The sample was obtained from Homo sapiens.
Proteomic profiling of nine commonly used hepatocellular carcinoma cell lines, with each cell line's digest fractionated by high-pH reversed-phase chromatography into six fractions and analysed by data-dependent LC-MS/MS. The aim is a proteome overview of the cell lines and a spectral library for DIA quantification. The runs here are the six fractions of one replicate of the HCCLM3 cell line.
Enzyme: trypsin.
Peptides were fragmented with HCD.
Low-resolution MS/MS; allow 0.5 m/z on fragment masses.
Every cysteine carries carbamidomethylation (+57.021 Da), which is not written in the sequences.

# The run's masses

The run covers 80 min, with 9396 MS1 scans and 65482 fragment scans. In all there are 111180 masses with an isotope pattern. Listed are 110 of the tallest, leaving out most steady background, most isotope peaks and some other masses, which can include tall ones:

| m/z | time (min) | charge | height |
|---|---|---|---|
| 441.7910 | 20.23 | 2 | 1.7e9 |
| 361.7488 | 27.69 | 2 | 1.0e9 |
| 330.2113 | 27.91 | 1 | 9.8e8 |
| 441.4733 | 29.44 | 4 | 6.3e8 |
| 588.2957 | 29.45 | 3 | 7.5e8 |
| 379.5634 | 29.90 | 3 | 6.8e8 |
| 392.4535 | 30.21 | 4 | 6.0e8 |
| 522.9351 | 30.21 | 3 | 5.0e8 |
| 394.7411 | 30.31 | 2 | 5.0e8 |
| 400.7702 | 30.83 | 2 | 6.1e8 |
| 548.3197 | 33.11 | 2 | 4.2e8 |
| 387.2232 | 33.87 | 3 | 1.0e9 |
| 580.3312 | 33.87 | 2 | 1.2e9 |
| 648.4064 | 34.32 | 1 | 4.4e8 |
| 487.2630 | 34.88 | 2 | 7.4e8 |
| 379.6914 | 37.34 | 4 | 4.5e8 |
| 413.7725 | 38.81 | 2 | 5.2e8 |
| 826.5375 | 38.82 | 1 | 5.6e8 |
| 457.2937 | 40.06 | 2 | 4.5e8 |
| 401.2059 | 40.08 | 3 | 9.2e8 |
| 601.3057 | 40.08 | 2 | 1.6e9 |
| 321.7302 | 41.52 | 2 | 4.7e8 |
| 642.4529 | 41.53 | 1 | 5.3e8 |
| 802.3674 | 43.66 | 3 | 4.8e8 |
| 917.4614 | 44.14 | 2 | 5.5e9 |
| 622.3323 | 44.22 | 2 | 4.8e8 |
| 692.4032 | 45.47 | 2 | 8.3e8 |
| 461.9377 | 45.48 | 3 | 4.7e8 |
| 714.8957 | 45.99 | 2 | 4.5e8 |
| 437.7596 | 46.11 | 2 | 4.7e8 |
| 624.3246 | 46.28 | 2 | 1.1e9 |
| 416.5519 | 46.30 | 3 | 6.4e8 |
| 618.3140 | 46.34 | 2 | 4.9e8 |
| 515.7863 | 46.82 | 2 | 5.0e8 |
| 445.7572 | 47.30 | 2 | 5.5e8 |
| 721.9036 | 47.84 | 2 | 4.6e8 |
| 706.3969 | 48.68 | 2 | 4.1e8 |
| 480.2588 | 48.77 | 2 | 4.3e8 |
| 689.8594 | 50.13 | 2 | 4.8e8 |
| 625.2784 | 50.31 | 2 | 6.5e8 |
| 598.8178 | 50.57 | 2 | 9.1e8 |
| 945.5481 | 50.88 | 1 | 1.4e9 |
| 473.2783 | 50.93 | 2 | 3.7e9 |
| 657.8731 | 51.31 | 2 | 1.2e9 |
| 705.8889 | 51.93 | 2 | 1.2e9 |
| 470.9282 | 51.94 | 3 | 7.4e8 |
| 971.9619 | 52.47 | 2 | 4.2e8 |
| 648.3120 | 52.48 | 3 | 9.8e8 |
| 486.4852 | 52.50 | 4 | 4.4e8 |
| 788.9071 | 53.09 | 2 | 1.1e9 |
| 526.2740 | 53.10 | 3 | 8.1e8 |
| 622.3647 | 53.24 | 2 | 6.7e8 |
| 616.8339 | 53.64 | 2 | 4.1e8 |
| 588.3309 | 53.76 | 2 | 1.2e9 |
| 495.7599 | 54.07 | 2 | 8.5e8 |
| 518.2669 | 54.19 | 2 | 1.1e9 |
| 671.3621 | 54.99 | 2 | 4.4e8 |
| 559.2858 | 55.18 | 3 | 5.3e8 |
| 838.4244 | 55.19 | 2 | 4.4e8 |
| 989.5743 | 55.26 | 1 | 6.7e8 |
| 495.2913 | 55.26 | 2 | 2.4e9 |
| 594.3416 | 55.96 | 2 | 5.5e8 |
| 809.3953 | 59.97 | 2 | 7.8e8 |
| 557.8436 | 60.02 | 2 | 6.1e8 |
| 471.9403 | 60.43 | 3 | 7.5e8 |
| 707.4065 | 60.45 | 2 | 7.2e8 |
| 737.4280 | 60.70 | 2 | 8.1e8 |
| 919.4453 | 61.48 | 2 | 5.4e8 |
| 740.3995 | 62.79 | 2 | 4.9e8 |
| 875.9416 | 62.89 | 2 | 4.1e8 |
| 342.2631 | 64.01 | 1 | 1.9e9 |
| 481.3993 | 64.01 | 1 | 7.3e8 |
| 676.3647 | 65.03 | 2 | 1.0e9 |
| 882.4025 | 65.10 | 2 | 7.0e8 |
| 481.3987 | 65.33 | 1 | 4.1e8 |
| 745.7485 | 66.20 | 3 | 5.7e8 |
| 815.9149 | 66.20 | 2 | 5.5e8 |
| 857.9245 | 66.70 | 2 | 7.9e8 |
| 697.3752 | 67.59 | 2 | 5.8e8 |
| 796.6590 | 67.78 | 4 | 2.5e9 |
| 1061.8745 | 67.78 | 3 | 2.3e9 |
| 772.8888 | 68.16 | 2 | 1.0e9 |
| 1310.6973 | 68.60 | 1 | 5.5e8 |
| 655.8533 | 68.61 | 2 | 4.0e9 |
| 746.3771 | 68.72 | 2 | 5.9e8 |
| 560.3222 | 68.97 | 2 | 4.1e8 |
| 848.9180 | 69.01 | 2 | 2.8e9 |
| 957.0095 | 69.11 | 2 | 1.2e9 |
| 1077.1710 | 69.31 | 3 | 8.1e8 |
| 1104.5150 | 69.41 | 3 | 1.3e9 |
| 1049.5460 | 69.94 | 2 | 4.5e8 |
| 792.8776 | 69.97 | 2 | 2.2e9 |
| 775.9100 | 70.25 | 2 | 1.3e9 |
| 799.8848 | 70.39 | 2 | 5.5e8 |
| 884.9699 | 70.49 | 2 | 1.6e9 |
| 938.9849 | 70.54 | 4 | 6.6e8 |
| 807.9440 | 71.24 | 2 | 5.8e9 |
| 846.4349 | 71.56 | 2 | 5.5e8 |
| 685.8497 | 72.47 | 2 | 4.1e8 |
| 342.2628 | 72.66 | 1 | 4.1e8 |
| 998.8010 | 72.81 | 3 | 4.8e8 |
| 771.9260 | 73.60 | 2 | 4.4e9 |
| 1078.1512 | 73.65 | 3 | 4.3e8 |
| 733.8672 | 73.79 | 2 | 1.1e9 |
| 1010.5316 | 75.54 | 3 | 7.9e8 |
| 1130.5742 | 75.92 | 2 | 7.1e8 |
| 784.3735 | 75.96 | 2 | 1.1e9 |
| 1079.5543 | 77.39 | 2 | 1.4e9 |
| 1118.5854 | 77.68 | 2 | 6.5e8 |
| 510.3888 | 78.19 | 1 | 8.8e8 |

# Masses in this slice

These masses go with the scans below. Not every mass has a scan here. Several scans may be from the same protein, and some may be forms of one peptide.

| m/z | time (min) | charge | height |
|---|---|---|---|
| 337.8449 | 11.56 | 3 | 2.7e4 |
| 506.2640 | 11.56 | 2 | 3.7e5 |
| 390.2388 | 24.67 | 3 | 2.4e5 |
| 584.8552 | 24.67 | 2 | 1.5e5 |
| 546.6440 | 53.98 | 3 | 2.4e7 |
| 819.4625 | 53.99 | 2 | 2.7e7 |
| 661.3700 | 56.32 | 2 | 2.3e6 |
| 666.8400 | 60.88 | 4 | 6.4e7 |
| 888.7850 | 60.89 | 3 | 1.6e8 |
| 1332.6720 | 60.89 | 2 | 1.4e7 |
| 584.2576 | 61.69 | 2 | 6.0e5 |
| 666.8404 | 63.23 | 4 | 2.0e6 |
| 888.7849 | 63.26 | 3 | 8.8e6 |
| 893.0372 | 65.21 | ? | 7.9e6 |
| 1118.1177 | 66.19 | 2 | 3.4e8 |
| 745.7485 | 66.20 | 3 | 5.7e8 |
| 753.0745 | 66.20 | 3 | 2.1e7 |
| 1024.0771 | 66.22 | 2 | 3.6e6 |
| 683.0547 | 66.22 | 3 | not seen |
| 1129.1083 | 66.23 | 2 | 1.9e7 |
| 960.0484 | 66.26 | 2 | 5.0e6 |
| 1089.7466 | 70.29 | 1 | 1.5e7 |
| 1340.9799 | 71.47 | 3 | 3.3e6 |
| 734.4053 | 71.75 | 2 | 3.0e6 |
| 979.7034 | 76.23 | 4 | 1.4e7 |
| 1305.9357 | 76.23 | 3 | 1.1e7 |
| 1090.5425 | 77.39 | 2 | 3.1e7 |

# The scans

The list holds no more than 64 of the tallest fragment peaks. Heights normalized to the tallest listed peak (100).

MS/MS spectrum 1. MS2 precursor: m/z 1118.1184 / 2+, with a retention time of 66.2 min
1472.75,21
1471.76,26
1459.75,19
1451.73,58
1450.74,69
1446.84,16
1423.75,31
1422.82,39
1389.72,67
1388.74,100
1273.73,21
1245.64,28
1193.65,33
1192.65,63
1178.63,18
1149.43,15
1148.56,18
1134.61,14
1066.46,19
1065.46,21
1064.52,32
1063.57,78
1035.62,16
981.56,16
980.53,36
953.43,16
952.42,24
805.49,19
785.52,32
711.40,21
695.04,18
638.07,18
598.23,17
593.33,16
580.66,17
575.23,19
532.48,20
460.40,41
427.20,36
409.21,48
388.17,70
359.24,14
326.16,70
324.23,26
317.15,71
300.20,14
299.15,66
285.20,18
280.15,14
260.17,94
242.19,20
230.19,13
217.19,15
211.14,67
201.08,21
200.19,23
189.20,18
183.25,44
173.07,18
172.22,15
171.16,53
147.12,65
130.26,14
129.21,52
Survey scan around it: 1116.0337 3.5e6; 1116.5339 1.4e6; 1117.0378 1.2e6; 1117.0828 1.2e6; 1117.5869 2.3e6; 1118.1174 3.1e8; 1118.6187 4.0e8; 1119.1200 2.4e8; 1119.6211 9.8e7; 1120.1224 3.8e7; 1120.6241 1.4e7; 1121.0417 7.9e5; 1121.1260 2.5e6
What it could be:
1. STQAPLIIRPDSGNPLDTVLK, near certain, 99%
Source protein: Nicotinamide phosphoribosyltransferase (NAMPT, P43490)
Fragment annotation: y1 147.12, b2-H2O 171.16, b2 189.20, y2-H2O 242.19, y2 260.17, b3-H2O 299.15, b3 317.15, y3 359.24, b4 388.17, y4 460.40, y5 575.23, b6 598.23, b7 711.40, y7 785.52, b9 980.53, b9 isotope 981.56, b11 1192.65, b11 isotope 1193.65, b14 1450.74, b14 isotope 1451.73

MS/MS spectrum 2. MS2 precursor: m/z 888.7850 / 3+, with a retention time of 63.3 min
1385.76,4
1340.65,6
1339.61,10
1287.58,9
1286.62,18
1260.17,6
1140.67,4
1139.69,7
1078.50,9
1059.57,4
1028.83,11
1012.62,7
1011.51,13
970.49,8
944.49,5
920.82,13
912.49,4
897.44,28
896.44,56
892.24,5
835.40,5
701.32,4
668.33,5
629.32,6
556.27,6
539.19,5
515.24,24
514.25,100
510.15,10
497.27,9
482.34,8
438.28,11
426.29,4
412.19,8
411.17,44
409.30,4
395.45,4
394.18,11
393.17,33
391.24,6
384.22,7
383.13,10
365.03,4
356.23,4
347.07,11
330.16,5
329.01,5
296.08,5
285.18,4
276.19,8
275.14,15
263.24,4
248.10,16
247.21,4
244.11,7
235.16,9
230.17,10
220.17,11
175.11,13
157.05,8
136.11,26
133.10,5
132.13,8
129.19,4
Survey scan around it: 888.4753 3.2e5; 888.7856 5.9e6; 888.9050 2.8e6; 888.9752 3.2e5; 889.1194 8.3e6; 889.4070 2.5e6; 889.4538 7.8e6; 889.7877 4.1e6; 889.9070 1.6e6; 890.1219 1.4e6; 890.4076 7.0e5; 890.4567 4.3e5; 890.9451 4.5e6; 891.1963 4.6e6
What it could be:
1. CSYVVTN[+0.9840]GLGINVFKDPVADPNKR, very likely, 95%
Source protein: Nicotinamide phosphoribosyltransferase (NAMPT, P43490)
Fragment annotation: immonium Y 136.11, y1-H2O 157.05, y1 175.11, b2 248.10, y2-H2O 285.18, a3 383.13, b3-H2O 393.17, b3-H2O isotope 394.18, b3 411.17, b3 isotope 412.19, y4-NH3 497.27, b4 510.15, y4 514.25, y4 isotope 515.24, y5 629.32, y16²⁺ 892.24, y8 896.44, y8 isotope 897.44, y17²⁺ 920.82, y9 1011.51, y9 isotope 1012.62, y19²⁺ 1028.83, y20²⁺ 1078.50, y10 1139.69, y10 isotope 1140.67, y11 1286.62, y11 isotope 1287.58, y12 1385.76

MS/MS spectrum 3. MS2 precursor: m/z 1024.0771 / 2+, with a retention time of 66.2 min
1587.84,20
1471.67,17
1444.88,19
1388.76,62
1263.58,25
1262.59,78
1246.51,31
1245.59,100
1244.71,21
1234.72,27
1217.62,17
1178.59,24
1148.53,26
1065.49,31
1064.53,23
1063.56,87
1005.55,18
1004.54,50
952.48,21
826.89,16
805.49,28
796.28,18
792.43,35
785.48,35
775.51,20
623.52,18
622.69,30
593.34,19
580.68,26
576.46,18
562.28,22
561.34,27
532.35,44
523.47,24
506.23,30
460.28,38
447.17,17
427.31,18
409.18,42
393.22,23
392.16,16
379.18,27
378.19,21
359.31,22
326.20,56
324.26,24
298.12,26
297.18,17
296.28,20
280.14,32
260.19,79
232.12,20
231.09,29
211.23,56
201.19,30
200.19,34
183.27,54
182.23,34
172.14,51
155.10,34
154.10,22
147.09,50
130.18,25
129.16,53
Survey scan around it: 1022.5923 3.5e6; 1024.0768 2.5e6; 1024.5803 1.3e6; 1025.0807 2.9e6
Compared with scan 1, this peptide measures about 188.08 Da lighter. The two peak together, so the shorter may have broken off the longer in the ion source. Shared peaks include that scan's y1, y2, y3, y4 and y7. Moved by the same mass: that scan's b4 to 200.19 (b2 here), b7 to 523.47 (b5 here), b9 to 792.43 (b7 here), b11 to 1004.54 (b9 here), b14 to 1262.59 (b12 here).
What it could be:
1. QAPLIIRPDSGNPLDTVLK, near certain, 99%
Source protein: Nicotinamide phosphoribosyltransferase (NAMPT, P43490)
Fragment annotation: y1-H2O 129.16, y1 147.09, a2 172.14, b2 200.19, y2 260.19, b3-NH3 280.14, y3 359.31, b4-H2O 392.16, b4-NH3 393.22, y4 460.28, b5-NH3 506.23, b5 523.47, b7-NH3 775.51, y7 785.48, b7 792.43, b9 1004.54, b9 isotope 1005.55, b11 1148.53, b12-H2O 1244.71, b12-NH3 1245.59, b12-NH3 isotope 1246.51, b12 1262.59, b12 isotope 1263.58, b15 1587.84

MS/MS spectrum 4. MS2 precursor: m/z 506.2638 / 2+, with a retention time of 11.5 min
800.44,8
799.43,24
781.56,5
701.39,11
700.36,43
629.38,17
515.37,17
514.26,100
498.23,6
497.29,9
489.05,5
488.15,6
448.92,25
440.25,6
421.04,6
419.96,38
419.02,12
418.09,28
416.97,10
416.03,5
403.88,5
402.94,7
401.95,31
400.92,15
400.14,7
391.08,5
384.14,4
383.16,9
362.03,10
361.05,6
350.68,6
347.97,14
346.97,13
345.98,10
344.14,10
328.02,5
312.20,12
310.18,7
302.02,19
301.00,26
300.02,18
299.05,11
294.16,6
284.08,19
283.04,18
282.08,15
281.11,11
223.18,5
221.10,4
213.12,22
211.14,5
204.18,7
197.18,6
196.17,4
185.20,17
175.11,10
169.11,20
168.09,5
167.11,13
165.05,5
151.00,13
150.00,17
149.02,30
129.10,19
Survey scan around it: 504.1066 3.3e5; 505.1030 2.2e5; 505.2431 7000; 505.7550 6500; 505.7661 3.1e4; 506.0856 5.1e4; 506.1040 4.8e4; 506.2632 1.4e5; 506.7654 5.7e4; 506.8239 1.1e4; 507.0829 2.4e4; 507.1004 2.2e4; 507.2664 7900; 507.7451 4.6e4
Compared with scan 2, this peptide measures about 1652.82 Da lighter. Shared peaks include scan 2's y1, y4 and y5.
What it could be:
1. DPVADPNKR, near certain, 99%
Source protein: Nicotinamide phosphoribosyltransferase (NAMPT, P43490)
Fragment annotation: y1 175.11, b2 213.12, a3 284.08, b3-H2O 294.16, b3 312.20, y6²⁺ 350.68, b4 383.16, y8²⁺ 448.92, y4 514.26, y4 isotope 515.37, y5 629.38, y6 700.36, y6 isotope 701.39, y7 799.43, y7 isotope 800.44

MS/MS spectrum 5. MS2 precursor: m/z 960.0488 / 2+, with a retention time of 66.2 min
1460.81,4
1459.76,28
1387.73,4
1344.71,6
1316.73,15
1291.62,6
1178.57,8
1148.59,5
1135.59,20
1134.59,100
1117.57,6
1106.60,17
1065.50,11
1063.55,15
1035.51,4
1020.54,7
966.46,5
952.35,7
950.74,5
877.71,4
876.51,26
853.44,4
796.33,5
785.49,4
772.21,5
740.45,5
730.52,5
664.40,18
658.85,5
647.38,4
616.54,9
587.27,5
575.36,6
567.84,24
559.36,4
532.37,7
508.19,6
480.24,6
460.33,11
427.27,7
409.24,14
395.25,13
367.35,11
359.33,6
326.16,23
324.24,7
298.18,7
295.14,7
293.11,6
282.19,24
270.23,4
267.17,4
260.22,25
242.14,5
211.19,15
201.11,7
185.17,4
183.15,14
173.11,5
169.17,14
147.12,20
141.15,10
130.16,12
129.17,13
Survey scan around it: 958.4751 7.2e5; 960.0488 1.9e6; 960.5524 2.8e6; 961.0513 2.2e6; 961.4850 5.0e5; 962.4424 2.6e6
Compared with scan 3, this peptide measures about 128.06 Da lighter. Recurring here: that scan's y1, y2, y3, y4 and y7. Shifted by that mass: that scan's b5 to 395.25 (b4 here), b7 to 664.40 (b6 here), b9 to 876.51 (b8 here), b11 to 1020.54 (b10 here), b12 to 1134.59 (b11 here).
What it could be:
1. APLIIRPDSGNPLDTVLK, near certain, 99%
Source protein: Nicotinamide phosphoribosyltransferase (NAMPT, P43490)
Fragment annotation: y1-H2O 129.17, a2 141.15, y1 147.12, b2 169.17, y2-H2O 242.14, y2 260.22, b3 282.19, y3 359.33, a4 367.35, b4 395.25, y4 460.33, b11²⁺ 567.84, y5 575.36, b12²⁺ 616.54, b6-NH3 647.38, b6 664.40, y7 785.49, b8 876.51, b10 1020.54, a11 1106.60, b11-NH3 1117.57, b11 1134.59, b11 isotope 1135.59, a13 1316.73, b13 1344.71, b14 1459.76, b14 isotope 1460.81

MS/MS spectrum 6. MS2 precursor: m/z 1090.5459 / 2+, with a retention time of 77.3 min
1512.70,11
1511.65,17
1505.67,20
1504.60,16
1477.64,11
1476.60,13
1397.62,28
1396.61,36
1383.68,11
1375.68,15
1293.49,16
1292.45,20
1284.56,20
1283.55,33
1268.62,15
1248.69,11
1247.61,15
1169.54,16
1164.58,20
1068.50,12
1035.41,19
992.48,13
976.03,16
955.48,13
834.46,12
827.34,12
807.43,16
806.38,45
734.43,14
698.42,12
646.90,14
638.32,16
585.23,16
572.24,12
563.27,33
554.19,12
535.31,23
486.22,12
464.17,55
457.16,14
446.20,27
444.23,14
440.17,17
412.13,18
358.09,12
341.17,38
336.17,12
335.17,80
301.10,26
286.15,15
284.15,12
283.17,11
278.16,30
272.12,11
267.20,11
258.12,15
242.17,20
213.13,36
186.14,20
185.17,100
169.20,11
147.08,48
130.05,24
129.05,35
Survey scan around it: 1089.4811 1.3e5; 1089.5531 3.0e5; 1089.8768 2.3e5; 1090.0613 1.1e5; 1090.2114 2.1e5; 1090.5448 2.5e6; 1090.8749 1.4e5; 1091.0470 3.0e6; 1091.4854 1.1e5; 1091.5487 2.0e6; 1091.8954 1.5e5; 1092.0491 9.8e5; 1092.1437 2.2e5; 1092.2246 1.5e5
What it could be: unassigned

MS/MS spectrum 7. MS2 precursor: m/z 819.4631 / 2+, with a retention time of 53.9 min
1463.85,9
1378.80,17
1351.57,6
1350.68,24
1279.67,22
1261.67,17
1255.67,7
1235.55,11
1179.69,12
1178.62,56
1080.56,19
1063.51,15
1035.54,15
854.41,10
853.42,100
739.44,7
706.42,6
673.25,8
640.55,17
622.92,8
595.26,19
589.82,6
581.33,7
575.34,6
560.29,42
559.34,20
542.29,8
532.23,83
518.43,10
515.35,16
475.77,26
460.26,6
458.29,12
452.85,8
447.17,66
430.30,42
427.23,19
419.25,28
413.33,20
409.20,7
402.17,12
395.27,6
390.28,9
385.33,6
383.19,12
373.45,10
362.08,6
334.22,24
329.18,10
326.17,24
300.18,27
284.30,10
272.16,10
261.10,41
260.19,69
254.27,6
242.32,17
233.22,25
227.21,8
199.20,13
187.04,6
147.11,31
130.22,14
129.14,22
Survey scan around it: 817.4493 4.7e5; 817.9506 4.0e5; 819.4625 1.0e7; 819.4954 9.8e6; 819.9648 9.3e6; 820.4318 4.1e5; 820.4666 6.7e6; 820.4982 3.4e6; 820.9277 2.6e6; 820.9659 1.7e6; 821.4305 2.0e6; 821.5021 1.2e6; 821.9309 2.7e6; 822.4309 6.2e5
Relative to scan 5, this peptide measures about 281.17 Da lighter. Shared peaks include scan 5's y1, y2, y4 and y5. Shifted by that mass, divided by the ion's charge: scan 5's b6 to 383.19 (b3 here), b8 to 595.26 (b5 here), b10 to 739.44 (b7 here), b11 to 853.42 (b8 here), b11²⁺ to 427.23 (b8²⁺ here).
What it could be:
1. IIRPDSGNPLDTVLK, near certain, 99%
Source protein: Nicotinamide phosphoribosyltransferase (NAMPT, P43490)
Fragment annotation: y1-H2O 129.14, y1 147.11, a2 199.20, b2 227.21, y2 260.19, b3 383.19, b8²⁺ 427.23, y4 460.26, b9²⁺ 475.77, b10²⁺ 532.23, y5 575.34, b11²⁺ 589.82, b5 595.26, b12²⁺ 640.55, y13²⁺ 706.42, b7 739.44, b8 853.42, b8 isotope 854.41, a10 1035.54, b10 1063.51, b11 1178.62, b11 isotope 1179.69, y12 1255.67, b12-H2O 1261.67, b12 1279.67, a13 1350.68, b13 1378.80, a14 1463.85

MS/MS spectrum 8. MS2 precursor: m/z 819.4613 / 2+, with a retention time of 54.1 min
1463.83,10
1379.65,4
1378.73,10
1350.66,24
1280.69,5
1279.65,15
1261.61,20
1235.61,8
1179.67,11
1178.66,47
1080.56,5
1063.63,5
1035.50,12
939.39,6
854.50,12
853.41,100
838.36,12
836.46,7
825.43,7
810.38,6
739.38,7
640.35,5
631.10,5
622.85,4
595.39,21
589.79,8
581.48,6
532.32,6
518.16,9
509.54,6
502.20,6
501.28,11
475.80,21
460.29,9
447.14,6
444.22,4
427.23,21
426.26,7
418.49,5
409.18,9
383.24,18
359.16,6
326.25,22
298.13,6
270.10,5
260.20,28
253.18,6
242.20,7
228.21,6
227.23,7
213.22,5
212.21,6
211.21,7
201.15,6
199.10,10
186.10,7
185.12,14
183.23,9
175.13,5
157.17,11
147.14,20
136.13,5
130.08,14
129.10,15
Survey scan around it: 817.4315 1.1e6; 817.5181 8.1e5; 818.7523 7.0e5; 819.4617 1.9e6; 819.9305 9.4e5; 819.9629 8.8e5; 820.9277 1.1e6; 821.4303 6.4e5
Same precursor as scan 7 and at about the same time. Shared peaks include scan 7's b11, b11²⁺, b12, b12²⁺, b13, y1, y2 and y4.
What it could be:
1. IIRPDSGNPLDTVLK, near certain, 99%
Source protein: Nicotinamide phosphoribosyltransferase (NAMPT, P43490)
Fragment annotation: y1-H2O 129.10, y1 147.14, a2 199.10, b2 227.23, y2-H2O 242.20, y2 260.20, y3 359.16, b3 383.24, b8²⁺ 427.23, y4 460.29, b9²⁺ 475.80, b10²⁺ 532.32, b11²⁺ 589.79, b5 595.39, b12²⁺ 640.35, b7 739.38, precursor-H2O²⁺ 810.38, a8 825.43, b8-NH3 836.46, b8 853.41, b8 isotope 854.50, b10 1063.63, b11 1178.66, b11 isotope 1179.67, b12-H2O 1261.61, b12 1279.65, b12 isotope 1280.69, b13 1378.73, b13 isotope 1379.65, a14 1463.83

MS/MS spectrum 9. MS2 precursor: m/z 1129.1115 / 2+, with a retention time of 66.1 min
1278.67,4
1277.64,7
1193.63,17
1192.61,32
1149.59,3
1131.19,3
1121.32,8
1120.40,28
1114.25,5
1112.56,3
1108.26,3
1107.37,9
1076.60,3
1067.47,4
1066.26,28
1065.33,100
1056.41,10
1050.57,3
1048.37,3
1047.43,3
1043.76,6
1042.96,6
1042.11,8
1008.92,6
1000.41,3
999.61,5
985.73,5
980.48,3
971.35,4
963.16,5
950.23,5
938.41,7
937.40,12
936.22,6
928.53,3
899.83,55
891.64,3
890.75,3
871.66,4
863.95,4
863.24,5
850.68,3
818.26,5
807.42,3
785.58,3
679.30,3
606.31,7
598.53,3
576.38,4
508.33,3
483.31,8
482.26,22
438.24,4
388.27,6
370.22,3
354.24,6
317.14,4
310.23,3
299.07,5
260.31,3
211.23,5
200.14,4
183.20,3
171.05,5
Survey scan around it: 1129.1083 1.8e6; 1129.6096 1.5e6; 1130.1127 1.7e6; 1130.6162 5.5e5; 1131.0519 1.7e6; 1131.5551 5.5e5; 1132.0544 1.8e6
Compared with scan 1, the neutral mass is about 21.99 Da heavier. The peaks in common include scan 1's b3, b4, b9, b11 and y2.
What it could be:
1. STQAPLIIRPDSGNPLDTVLK with a sodium ion in place of a proton (+21.982 Da) (unlocalised), very likely, 90%
Source protein: Nicotinamide phosphoribosyltransferase (NAMPT, P43490)
Fragment annotation: b2-H2O 171.05, y2 260.31, b3-H2O 299.07, b3 317.14, b4-H2O 370.22, b4 388.27, b17²⁺ 899.83, b9 980.48, b20²⁺ 1056.41, y10 1065.33, y10 isotope 1066.26, precursor-H2O²⁺ 1120.40, b11 1192.61, b11 isotope 1193.63, y12 1277.64, y12 isotope 1278.67

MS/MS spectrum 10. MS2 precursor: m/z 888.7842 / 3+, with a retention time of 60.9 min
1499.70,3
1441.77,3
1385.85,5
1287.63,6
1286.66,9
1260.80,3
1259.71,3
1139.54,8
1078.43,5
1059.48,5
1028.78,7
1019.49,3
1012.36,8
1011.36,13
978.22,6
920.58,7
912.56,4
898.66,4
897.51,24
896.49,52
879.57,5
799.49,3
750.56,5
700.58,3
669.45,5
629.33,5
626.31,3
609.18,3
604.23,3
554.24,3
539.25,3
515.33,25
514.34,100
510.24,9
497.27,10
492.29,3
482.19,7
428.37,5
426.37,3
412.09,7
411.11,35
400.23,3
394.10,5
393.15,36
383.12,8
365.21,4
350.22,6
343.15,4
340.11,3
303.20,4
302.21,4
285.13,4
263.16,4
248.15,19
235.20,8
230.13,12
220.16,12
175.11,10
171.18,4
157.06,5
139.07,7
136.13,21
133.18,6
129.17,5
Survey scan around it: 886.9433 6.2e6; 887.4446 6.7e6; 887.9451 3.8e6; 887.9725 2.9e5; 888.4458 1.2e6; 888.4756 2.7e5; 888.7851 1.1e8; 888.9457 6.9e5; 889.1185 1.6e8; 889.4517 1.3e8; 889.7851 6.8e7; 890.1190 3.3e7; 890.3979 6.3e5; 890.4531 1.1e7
Same precursor as scan 2, but 2 min earlier. Shared peaks include that scan's y5, y8, y9, y10, y11, y12, y17²⁺ and y19²⁺.
What it could be:
1. CSYVVTN[+0.9840]GLGINVFKDPVADPNKR, near certain, 98%
Source protein: Nicotinamide phosphoribosyltransferase (NAMPT, P43490)
Fragment annotation: immonium Y 136.13, y1-H2O 157.06, y1 175.11, a2 220.16, b2-H2O 230.13, b2 248.15, y2-H2O 285.13, y2 303.20, a3 383.12, b3-H2O 393.15, b3-H2O isotope 394.10, b3 411.11, b3 isotope 412.09, a4 482.19, y4-NH3 497.27, b4 510.24, y4 514.34, y4 isotope 515.33, b5 609.18, y5 629.33, y13²⁺ 750.56, y7 799.49, y8 896.49, y8 isotope 897.51, y17²⁺ 920.58, y18²⁺ 978.22, y9 1011.36, y9 isotope 1012.36, y19-H2O²⁺ 1019.49, y19²⁺ 1028.78, y10 1139.54, y11 1286.66, y11 isotope 1287.63, y12 1385.85, y13 1499.70

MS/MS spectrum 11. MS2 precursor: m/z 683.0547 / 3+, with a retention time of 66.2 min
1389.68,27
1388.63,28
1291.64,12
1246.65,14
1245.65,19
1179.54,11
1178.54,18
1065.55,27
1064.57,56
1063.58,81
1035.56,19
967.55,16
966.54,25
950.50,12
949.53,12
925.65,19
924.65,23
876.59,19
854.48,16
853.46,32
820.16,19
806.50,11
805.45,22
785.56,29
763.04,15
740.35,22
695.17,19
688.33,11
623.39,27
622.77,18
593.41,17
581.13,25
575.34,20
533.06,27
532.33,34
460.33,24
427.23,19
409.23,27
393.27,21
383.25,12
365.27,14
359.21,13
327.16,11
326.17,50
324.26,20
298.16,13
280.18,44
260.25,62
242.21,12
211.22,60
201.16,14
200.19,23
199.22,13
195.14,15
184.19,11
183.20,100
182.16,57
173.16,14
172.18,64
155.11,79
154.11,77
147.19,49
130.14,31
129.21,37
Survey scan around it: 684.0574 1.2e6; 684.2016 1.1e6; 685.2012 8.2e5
Same neutral mass as scan 3, in a different charge state and at about the same time. The peaks in common include scan 3's b2, y1, y2, y3, y4 and y7.
What it could be:
1. QAPLIIRPDSGNPLDTVLK, near certain, 99%
Source protein: Nicotinamide phosphoribosyltransferase (NAMPT, P43490)
Fragment annotation: y1-H2O 129.21, y1 147.19, a2 172.18, b2-H2O 182.16, b2-NH3 183.20, b2 200.19, y2-H2O 242.21, y2 260.25, b3-NH3 280.18, y3 359.21, b4-NH3 or y7²⁺ 393.27, y4 460.33, y5 575.34, y6 688.33, y14²⁺ 763.04, y7 785.56, y17²⁺ 924.65

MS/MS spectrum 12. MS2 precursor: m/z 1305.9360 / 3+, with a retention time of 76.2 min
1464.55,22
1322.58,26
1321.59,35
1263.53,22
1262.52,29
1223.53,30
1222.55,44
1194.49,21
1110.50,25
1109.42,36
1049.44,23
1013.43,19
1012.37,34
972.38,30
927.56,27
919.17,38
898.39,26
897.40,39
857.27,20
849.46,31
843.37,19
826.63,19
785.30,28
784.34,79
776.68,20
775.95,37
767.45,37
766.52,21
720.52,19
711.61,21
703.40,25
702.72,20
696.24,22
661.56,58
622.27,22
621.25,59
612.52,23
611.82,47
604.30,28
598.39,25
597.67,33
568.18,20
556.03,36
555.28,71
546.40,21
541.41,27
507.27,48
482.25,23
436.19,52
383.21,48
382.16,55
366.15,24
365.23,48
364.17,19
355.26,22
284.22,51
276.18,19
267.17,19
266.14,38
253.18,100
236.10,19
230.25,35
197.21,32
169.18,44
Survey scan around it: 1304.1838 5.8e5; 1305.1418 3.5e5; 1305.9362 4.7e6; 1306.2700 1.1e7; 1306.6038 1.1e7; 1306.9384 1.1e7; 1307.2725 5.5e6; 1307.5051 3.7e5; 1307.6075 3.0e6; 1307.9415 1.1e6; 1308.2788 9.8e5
What it could be:
1. DHEKDAFEHIVTQFSSVPVSVVSDSYDIYNACEK, near certain, 99%
Source protein: Nicotinamide phosphoribosyltransferase (NAMPT, P43490)
Fragment annotation: b2-NH3 236.10, b2 253.18, y2 276.18, b3-H2O 364.17, b3 382.16, y3 436.19, a4 482.25, y4 507.27, b9²⁺ 555.28, y5-NH3 604.30, b10²⁺ 611.82, y5 621.25, y5 isotope 622.27, b11²⁺ 661.56, b6 696.24, b13²⁺ 775.95, y6 784.34, y6 isotope 785.30, b7 843.37, b14²⁺ 849.46, y7 897.40, y7 isotope 898.39, b8 972.38, y8 1012.37, y8 isotope 1013.43, b9 1109.42, b9 isotope 1110.50, b10 1222.55, b10 isotope 1223.53, y10 1262.52, y10 isotope 1263.53, b11 1321.59, b11 isotope 1322.58, y12 1464.55

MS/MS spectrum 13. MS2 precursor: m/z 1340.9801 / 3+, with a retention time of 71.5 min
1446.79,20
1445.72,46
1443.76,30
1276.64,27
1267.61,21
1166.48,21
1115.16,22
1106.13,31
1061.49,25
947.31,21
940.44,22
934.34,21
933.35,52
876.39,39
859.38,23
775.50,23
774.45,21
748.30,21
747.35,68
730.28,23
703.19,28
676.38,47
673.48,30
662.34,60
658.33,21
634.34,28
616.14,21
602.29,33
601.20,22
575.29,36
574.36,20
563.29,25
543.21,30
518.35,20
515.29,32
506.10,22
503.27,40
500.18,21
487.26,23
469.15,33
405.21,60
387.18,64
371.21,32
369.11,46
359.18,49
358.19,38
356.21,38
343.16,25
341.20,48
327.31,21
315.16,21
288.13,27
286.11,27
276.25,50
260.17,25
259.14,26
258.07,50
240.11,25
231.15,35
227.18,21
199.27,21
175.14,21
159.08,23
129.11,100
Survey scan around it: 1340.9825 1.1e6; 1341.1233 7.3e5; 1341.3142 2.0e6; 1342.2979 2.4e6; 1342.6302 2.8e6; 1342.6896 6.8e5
What it could be:
1. FKETGVITPEEFVAAGDHLVHHCPTWQWATGEELK as its M+1 isotope, near certain, 99%
Source protein: Ubiquitin-like-conjugating enzyme ATG3 (ATG3, Q9NT62)
Fragment annotation: y1-H2O 129.11, immonium W 159.08, y2 260.17, b2 276.25, y5²⁺ 288.13, b3-H2O 387.18, b3 405.21, b9²⁺ 487.26, y4-H2O 500.18, y4 518.35, b5 563.29, y5 575.29, a6 634.34, y6-H2O 658.33, b6 662.34, y6 676.38, y7-NH3 or b13-H2O²⁺ 730.28, y7 747.35, y7 isotope 748.30, b7 775.50, b23³⁺ or b8-NH3 859.38, b8 876.39, y8 933.35, y8 isotope 934.34, y15²⁺ 940.44, y9 1061.49, y18²⁺ 1115.16, y12 1445.72, y12 isotope 1446.79

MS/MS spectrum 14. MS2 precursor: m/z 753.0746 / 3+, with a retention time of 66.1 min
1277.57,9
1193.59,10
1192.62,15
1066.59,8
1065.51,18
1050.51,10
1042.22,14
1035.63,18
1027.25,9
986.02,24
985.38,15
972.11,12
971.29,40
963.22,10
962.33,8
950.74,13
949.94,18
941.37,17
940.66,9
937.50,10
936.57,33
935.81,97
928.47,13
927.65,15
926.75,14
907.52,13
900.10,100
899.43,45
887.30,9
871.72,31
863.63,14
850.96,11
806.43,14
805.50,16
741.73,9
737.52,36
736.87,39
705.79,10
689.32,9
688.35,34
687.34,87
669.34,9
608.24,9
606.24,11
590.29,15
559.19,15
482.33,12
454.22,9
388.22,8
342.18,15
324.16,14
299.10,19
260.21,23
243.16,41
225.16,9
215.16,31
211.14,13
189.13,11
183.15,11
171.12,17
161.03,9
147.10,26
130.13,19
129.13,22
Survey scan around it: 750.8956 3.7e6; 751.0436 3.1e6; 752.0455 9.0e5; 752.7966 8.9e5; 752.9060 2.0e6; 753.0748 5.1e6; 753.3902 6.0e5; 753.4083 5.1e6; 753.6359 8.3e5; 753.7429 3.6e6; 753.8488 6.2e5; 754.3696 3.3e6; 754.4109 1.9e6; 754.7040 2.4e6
What it could be: none found

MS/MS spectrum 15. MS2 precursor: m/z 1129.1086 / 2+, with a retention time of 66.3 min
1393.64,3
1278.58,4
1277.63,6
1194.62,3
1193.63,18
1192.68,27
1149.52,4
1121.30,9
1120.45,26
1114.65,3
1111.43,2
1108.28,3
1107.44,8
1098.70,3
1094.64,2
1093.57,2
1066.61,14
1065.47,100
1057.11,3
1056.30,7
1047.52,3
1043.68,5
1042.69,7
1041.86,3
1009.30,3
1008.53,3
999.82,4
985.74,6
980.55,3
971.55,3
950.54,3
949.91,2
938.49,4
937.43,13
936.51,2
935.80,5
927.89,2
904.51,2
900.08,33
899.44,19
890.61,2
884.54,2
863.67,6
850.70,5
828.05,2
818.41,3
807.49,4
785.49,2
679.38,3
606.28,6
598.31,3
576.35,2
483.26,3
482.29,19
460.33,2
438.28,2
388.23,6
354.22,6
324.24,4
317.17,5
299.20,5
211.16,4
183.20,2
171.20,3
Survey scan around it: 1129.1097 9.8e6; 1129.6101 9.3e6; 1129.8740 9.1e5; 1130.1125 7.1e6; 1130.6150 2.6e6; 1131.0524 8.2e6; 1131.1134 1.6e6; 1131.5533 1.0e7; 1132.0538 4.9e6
What it could be: unidentified

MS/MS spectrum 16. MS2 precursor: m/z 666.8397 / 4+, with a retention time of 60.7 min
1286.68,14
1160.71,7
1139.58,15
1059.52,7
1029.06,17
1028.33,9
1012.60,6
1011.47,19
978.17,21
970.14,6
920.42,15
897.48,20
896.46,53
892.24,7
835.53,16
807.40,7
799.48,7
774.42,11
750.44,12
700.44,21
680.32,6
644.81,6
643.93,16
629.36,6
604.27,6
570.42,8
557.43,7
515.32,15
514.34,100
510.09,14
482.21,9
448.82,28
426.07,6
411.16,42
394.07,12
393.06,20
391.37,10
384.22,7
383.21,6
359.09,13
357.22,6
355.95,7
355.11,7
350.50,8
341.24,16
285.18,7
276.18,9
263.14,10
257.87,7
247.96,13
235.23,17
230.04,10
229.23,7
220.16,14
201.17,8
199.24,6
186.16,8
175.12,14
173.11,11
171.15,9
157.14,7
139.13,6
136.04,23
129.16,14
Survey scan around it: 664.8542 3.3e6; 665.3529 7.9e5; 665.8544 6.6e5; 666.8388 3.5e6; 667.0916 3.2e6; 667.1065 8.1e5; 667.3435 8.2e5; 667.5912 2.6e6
The same neutral mass as scan 10, at another charge and at about the same time. Shared peaks include that scan's y7, y8, y9, y10, y11, y13²⁺, y17²⁺ and y18²⁺.
What it could be:
1. CSYVVTN[+0.9840]GLGINVFKDPVADPNKR, very likely, 90%
Source protein: Nicotinamide phosphoribosyltransferase (NAMPT, P43490)
Fragment annotation: immonium Y 136.04, y1-H2O 157.14, y1 175.12, b2-H2O 230.04, b2 247.96, y4²⁺ 257.87, y2-H2O 285.18, a3 383.21, b3-H2O 393.06, b3 411.16, y8²⁺ 448.82, a4 482.21, b4 510.09, y4 514.34, y4 isotope 515.32, y15³⁺ 557.43, y10²⁺ 570.42, y5 629.36, y11²⁺ 643.93, y6 700.44, y13²⁺ 750.44, y7 799.48, y15²⁺ or y23³⁺ 835.53, y16²⁺ 892.24, y8 896.46, y8 isotope 897.48, y17²⁺ 920.42, y18²⁺ 978.17, y9 1011.47, y9 isotope 1012.60, y10 1139.58, y11 1286.68

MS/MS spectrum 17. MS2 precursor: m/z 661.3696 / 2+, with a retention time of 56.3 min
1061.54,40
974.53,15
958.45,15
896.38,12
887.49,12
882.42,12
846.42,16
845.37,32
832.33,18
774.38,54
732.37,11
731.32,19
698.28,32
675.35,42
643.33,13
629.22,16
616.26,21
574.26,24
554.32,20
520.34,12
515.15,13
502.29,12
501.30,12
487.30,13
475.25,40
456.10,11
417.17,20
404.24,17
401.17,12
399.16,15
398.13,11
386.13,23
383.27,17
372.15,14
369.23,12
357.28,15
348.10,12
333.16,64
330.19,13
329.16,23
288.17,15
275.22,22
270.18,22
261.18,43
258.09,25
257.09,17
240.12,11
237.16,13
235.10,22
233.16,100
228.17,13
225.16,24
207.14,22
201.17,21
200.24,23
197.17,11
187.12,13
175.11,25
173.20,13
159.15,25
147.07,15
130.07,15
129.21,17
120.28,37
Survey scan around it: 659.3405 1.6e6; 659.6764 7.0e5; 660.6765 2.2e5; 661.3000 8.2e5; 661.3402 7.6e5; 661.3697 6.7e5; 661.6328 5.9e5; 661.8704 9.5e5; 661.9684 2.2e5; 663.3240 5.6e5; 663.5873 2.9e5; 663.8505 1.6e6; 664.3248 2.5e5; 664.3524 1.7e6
What it could be:
1. LFSSIVTVAEQK, near certain, 99%
Source protein: tRNA-dihydrouridine(20) synthase [NAD(P)+]-like (DUS2, Q9NX74)
Fragment annotation: y1 147.07, a2 233.16, y2-H2O 257.09, y2-NH3 258.09, b2 261.18, y2 275.22, b3 348.10, y3 404.24, b4-H2O 417.17, y4 475.25, a5 520.34, y5 574.26, y6 675.35, y7 774.38, y8 887.49, y9 974.53, y10 1061.54

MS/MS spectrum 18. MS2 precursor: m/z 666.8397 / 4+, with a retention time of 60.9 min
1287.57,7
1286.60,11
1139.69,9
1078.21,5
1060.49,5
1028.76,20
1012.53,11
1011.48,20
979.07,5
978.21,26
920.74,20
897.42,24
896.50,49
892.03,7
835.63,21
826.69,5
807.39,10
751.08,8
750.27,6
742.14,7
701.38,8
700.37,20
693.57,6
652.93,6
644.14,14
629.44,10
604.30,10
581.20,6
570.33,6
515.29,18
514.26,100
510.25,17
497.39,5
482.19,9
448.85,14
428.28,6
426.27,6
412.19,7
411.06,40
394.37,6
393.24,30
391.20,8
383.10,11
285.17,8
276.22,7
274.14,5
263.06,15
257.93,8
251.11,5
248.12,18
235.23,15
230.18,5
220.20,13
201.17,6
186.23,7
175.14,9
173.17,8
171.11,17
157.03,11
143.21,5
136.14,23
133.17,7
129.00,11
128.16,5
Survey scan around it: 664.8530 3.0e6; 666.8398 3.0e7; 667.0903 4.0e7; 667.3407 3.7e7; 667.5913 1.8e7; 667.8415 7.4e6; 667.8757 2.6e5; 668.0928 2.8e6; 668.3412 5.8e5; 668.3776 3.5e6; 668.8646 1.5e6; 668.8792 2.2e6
The same precursor as scan 16 and at about the same time. Recurring here: scan 16's y8²⁺, y9, y10, y10²⁺, y11, y16²⁺, y17²⁺ and y18²⁺.
What it could be:
1. CSYVVTN[+0.9840]GLGINVFKDPVADPNKR, very likely, 95%
Source protein: Nicotinamide phosphoribosyltransferase (NAMPT, P43490)
Fragment annotation: immonium Y 136.14, y1-H2O 157.03, y1 175.14, b2 248.12, y2-H2O 285.17, a3 383.10, b3 411.06, b3 isotope 412.19, y8²⁺ 448.85, a4 482.19, b4 510.25, y4 514.26, y4 isotope 515.29, y10²⁺ 570.33, y5 629.44, y12²⁺ 693.57, y6 700.37, y6 isotope 701.38, y14²⁺ or b7-H2O 807.39, y15²⁺ 835.63, y16²⁺ 892.03, y8 896.50, y8 isotope 897.42, y17²⁺ 920.74, y18²⁺ 978.21, y9 1011.48, y9 isotope 1012.53, y19²⁺ 1028.76, y20²⁺ 1078.21, y10 1139.69, y11 1286.60, y11 isotope 1287.57

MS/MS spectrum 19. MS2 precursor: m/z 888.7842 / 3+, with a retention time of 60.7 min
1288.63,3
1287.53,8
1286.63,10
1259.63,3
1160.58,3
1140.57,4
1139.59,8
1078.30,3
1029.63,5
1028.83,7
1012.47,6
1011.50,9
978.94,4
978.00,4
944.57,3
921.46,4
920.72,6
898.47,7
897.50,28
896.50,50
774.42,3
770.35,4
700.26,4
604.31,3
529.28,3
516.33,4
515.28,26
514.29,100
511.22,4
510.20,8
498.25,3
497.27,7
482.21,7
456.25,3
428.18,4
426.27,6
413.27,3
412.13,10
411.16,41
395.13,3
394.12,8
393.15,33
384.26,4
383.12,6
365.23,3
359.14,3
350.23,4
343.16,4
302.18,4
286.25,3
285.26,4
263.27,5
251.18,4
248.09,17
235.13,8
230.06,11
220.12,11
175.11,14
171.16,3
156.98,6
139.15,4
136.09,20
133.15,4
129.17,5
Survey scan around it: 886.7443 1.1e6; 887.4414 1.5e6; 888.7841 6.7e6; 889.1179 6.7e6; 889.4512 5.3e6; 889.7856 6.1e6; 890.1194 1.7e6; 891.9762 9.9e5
Same precursor as scan 10 and at about the same time. Recurring here: scan 10's y1, y4, y8, y9, y10, y11, y17²⁺ and y18²⁺.
What it could be:
1. CSYVVTN[+0.9840]GLGINVFKDPVADPNKR, very likely, 95%
Source protein: Nicotinamide phosphoribosyltransferase (NAMPT, P43490)
Fragment annotation: immonium Y 136.09, y1 175.11, a2 220.12, b2-H2O 230.06, b2 248.09, y2-H2O 285.26, a3 383.12, b3-H2O 393.15, b3-H2O isotope 394.12, b3 411.16, b3 isotope 412.13, a4 482.21, b4 510.20, y4 514.29, y4 isotope 515.28, y8 896.50, y8 isotope 897.50, y17²⁺ 920.72, y18²⁺ 978.00, y9 1011.50, y9 isotope 1012.47, y20²⁺ 1078.30, y10 1139.59, y10 isotope 1140.57, y11 1286.63, y11 isotope 1287.53

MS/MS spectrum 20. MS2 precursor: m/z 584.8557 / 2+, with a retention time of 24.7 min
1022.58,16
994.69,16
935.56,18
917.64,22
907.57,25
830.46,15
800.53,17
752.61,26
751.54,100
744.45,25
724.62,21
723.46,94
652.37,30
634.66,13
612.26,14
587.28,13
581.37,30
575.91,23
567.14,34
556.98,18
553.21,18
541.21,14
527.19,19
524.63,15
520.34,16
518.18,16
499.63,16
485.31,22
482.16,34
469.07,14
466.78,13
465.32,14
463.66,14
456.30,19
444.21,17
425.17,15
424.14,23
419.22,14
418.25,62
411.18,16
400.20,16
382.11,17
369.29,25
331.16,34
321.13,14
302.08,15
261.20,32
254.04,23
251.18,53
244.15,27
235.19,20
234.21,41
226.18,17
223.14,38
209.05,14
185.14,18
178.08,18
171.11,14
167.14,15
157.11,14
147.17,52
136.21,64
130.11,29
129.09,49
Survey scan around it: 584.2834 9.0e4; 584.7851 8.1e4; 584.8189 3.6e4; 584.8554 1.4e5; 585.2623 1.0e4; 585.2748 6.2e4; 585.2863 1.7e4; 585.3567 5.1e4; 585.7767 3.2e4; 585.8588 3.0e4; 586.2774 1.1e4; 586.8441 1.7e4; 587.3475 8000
What it could be:
1. LVRPVSVPSSK, near certain, 99%
Source protein: Ras association domain-containing protein 1 (RASSF1, Q9NS23)
Fragment annotation: y1-H2O 129.09, y1 147.17, a2 185.14, y2 234.21, y3 321.13, b3 369.29, y4 418.25, y4 isotope 419.22, precursor-H2O²⁺ 575.91, b6 652.37, b7 751.54, b7 isotope 752.61, y8 800.53, a9 907.57, b9-H2O 917.64, b9 935.56, a10 994.69, b10 1022.58

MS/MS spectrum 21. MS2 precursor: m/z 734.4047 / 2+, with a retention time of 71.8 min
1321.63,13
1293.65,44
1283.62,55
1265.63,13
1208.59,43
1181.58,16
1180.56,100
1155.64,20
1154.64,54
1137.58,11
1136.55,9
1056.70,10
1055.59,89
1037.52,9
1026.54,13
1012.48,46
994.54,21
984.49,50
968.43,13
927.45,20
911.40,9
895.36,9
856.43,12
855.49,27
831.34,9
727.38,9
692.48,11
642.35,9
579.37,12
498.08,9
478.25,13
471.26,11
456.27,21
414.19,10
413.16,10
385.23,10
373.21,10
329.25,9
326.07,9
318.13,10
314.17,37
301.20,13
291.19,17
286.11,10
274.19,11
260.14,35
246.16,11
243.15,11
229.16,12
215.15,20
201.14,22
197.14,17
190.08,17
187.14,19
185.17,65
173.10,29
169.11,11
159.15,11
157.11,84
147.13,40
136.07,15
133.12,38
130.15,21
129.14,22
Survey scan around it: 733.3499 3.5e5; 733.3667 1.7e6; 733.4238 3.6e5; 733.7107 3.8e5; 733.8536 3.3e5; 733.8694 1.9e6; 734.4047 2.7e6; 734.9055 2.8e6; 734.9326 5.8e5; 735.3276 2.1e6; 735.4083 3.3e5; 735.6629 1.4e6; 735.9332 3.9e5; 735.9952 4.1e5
What it could be: unknown

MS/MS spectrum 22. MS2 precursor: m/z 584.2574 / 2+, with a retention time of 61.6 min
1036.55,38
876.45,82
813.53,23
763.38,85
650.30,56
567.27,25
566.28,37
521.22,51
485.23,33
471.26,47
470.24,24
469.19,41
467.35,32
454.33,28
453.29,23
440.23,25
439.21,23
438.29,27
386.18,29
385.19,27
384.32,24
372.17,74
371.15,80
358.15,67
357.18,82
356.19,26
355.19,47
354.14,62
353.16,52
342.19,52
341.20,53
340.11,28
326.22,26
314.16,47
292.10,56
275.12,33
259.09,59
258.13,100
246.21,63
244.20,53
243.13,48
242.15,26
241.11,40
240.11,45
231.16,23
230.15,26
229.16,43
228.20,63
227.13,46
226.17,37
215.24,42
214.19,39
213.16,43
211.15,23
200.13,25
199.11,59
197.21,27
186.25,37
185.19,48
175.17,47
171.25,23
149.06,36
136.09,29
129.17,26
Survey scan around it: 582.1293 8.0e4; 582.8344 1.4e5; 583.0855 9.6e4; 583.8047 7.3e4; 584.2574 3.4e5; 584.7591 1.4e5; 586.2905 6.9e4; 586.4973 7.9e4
What it could be:
1. MCLLEWCR, very likely, 90%
Source protein: tRNA-dihydrouridine(20) synthase [NAD(P)+]-like (DUS2, Q9NX74)
Fragment annotation: y1 175.17, b2 292.10, y3 521.22, y4 650.30, y5 763.38, y6 876.45, y7 1036.55

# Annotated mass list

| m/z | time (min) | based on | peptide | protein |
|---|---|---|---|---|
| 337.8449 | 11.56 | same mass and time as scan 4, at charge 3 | DPVADPNKR | NAMPT |
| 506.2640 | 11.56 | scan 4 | DPVADPNKR | NAMPT |
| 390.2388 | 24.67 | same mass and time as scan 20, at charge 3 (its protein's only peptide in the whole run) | LVRPVSVPSSK | RASSF1 (rests on one peptide) |
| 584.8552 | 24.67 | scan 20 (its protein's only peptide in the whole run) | LVRPVSVPSSK | RASSF1 (rests on one peptide) |
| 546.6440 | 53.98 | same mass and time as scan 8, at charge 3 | IIRPDSGNPLDTVLK | NAMPT |
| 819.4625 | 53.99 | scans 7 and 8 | IIRPDSGNPLDTVLK | NAMPT |
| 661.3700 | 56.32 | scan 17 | LFSSIVTVAEQK | DUS2 |
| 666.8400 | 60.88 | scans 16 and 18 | CSYVVTN[+0.9840]GLGINVFKDPVADPNKR | NAMPT |
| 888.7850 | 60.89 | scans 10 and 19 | CSYVVTN[+0.9840]GLGINVFKDPVADPNKR | NAMPT |
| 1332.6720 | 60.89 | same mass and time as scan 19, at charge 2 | CSYVVTN[+0.9840]GLGINVFKDPVADPNKR | NAMPT |
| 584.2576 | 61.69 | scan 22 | MCLLEWCR | DUS2 |
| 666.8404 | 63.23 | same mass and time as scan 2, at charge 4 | CSYVVTN[+0.9840]GLGINVFKDPVADPNKR | NAMPT |
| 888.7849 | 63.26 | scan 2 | CSYVVTN[+0.9840]GLGINVFKDPVADPNKR | NAMPT |
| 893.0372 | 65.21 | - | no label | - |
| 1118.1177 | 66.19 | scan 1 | STQAPLIIRPDSGNPLDTVLK | NAMPT |
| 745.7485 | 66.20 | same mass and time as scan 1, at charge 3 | STQAPLIIRPDSGNPLDTVLK | NAMPT |
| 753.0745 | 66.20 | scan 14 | no label | - |
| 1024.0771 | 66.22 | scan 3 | QAPLIIRPDSGNPLDTVLK | NAMPT |
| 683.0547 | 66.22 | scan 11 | QAPLIIRPDSGNPLDTVLK | NAMPT |
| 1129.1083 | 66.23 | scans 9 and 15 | STQAPLIIRPDSGNPLDTVLK, carrying a sodium ion in place of a proton (+21.982 Da) at an undetermined site | NAMPT |
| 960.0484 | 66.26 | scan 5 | APLIIRPDSGNPLDTVLK | NAMPT |
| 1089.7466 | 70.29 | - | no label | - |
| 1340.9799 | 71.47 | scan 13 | FKETGVITPEEFVAAGDHLVHHCPTWQWATGEELK as its M+1 isotope | ATG3 |
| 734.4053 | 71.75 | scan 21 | no label | - |
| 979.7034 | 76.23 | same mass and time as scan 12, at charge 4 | DHEKDAFEHIVTQFSSVPVSVVSDSYDIYNACEK | NAMPT |
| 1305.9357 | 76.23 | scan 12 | DHEKDAFEHIVTQFSSVPVSVVSDSYDIYNACEK | NAMPT |
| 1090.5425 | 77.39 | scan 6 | no label | - |

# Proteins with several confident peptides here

- Scans 1, 2, 3, 4, 5, 7, 8, 9, 10, 11, 12, 16, 18 and 19: 7 peptides of Nicotinamide phosphoribosyltransferase (NAMPT, P43490). These scans cover residues 256-289, 303-323 and 401-424 of its 491 residues.
- Scans 17 and 22: 2 peptides of tRNA-dihydrouridine(20) synthase [NAD(P)+]-like (DUS2, Q9NX74). These scans cover residues 372-379 and 398-409 of its 493 residues.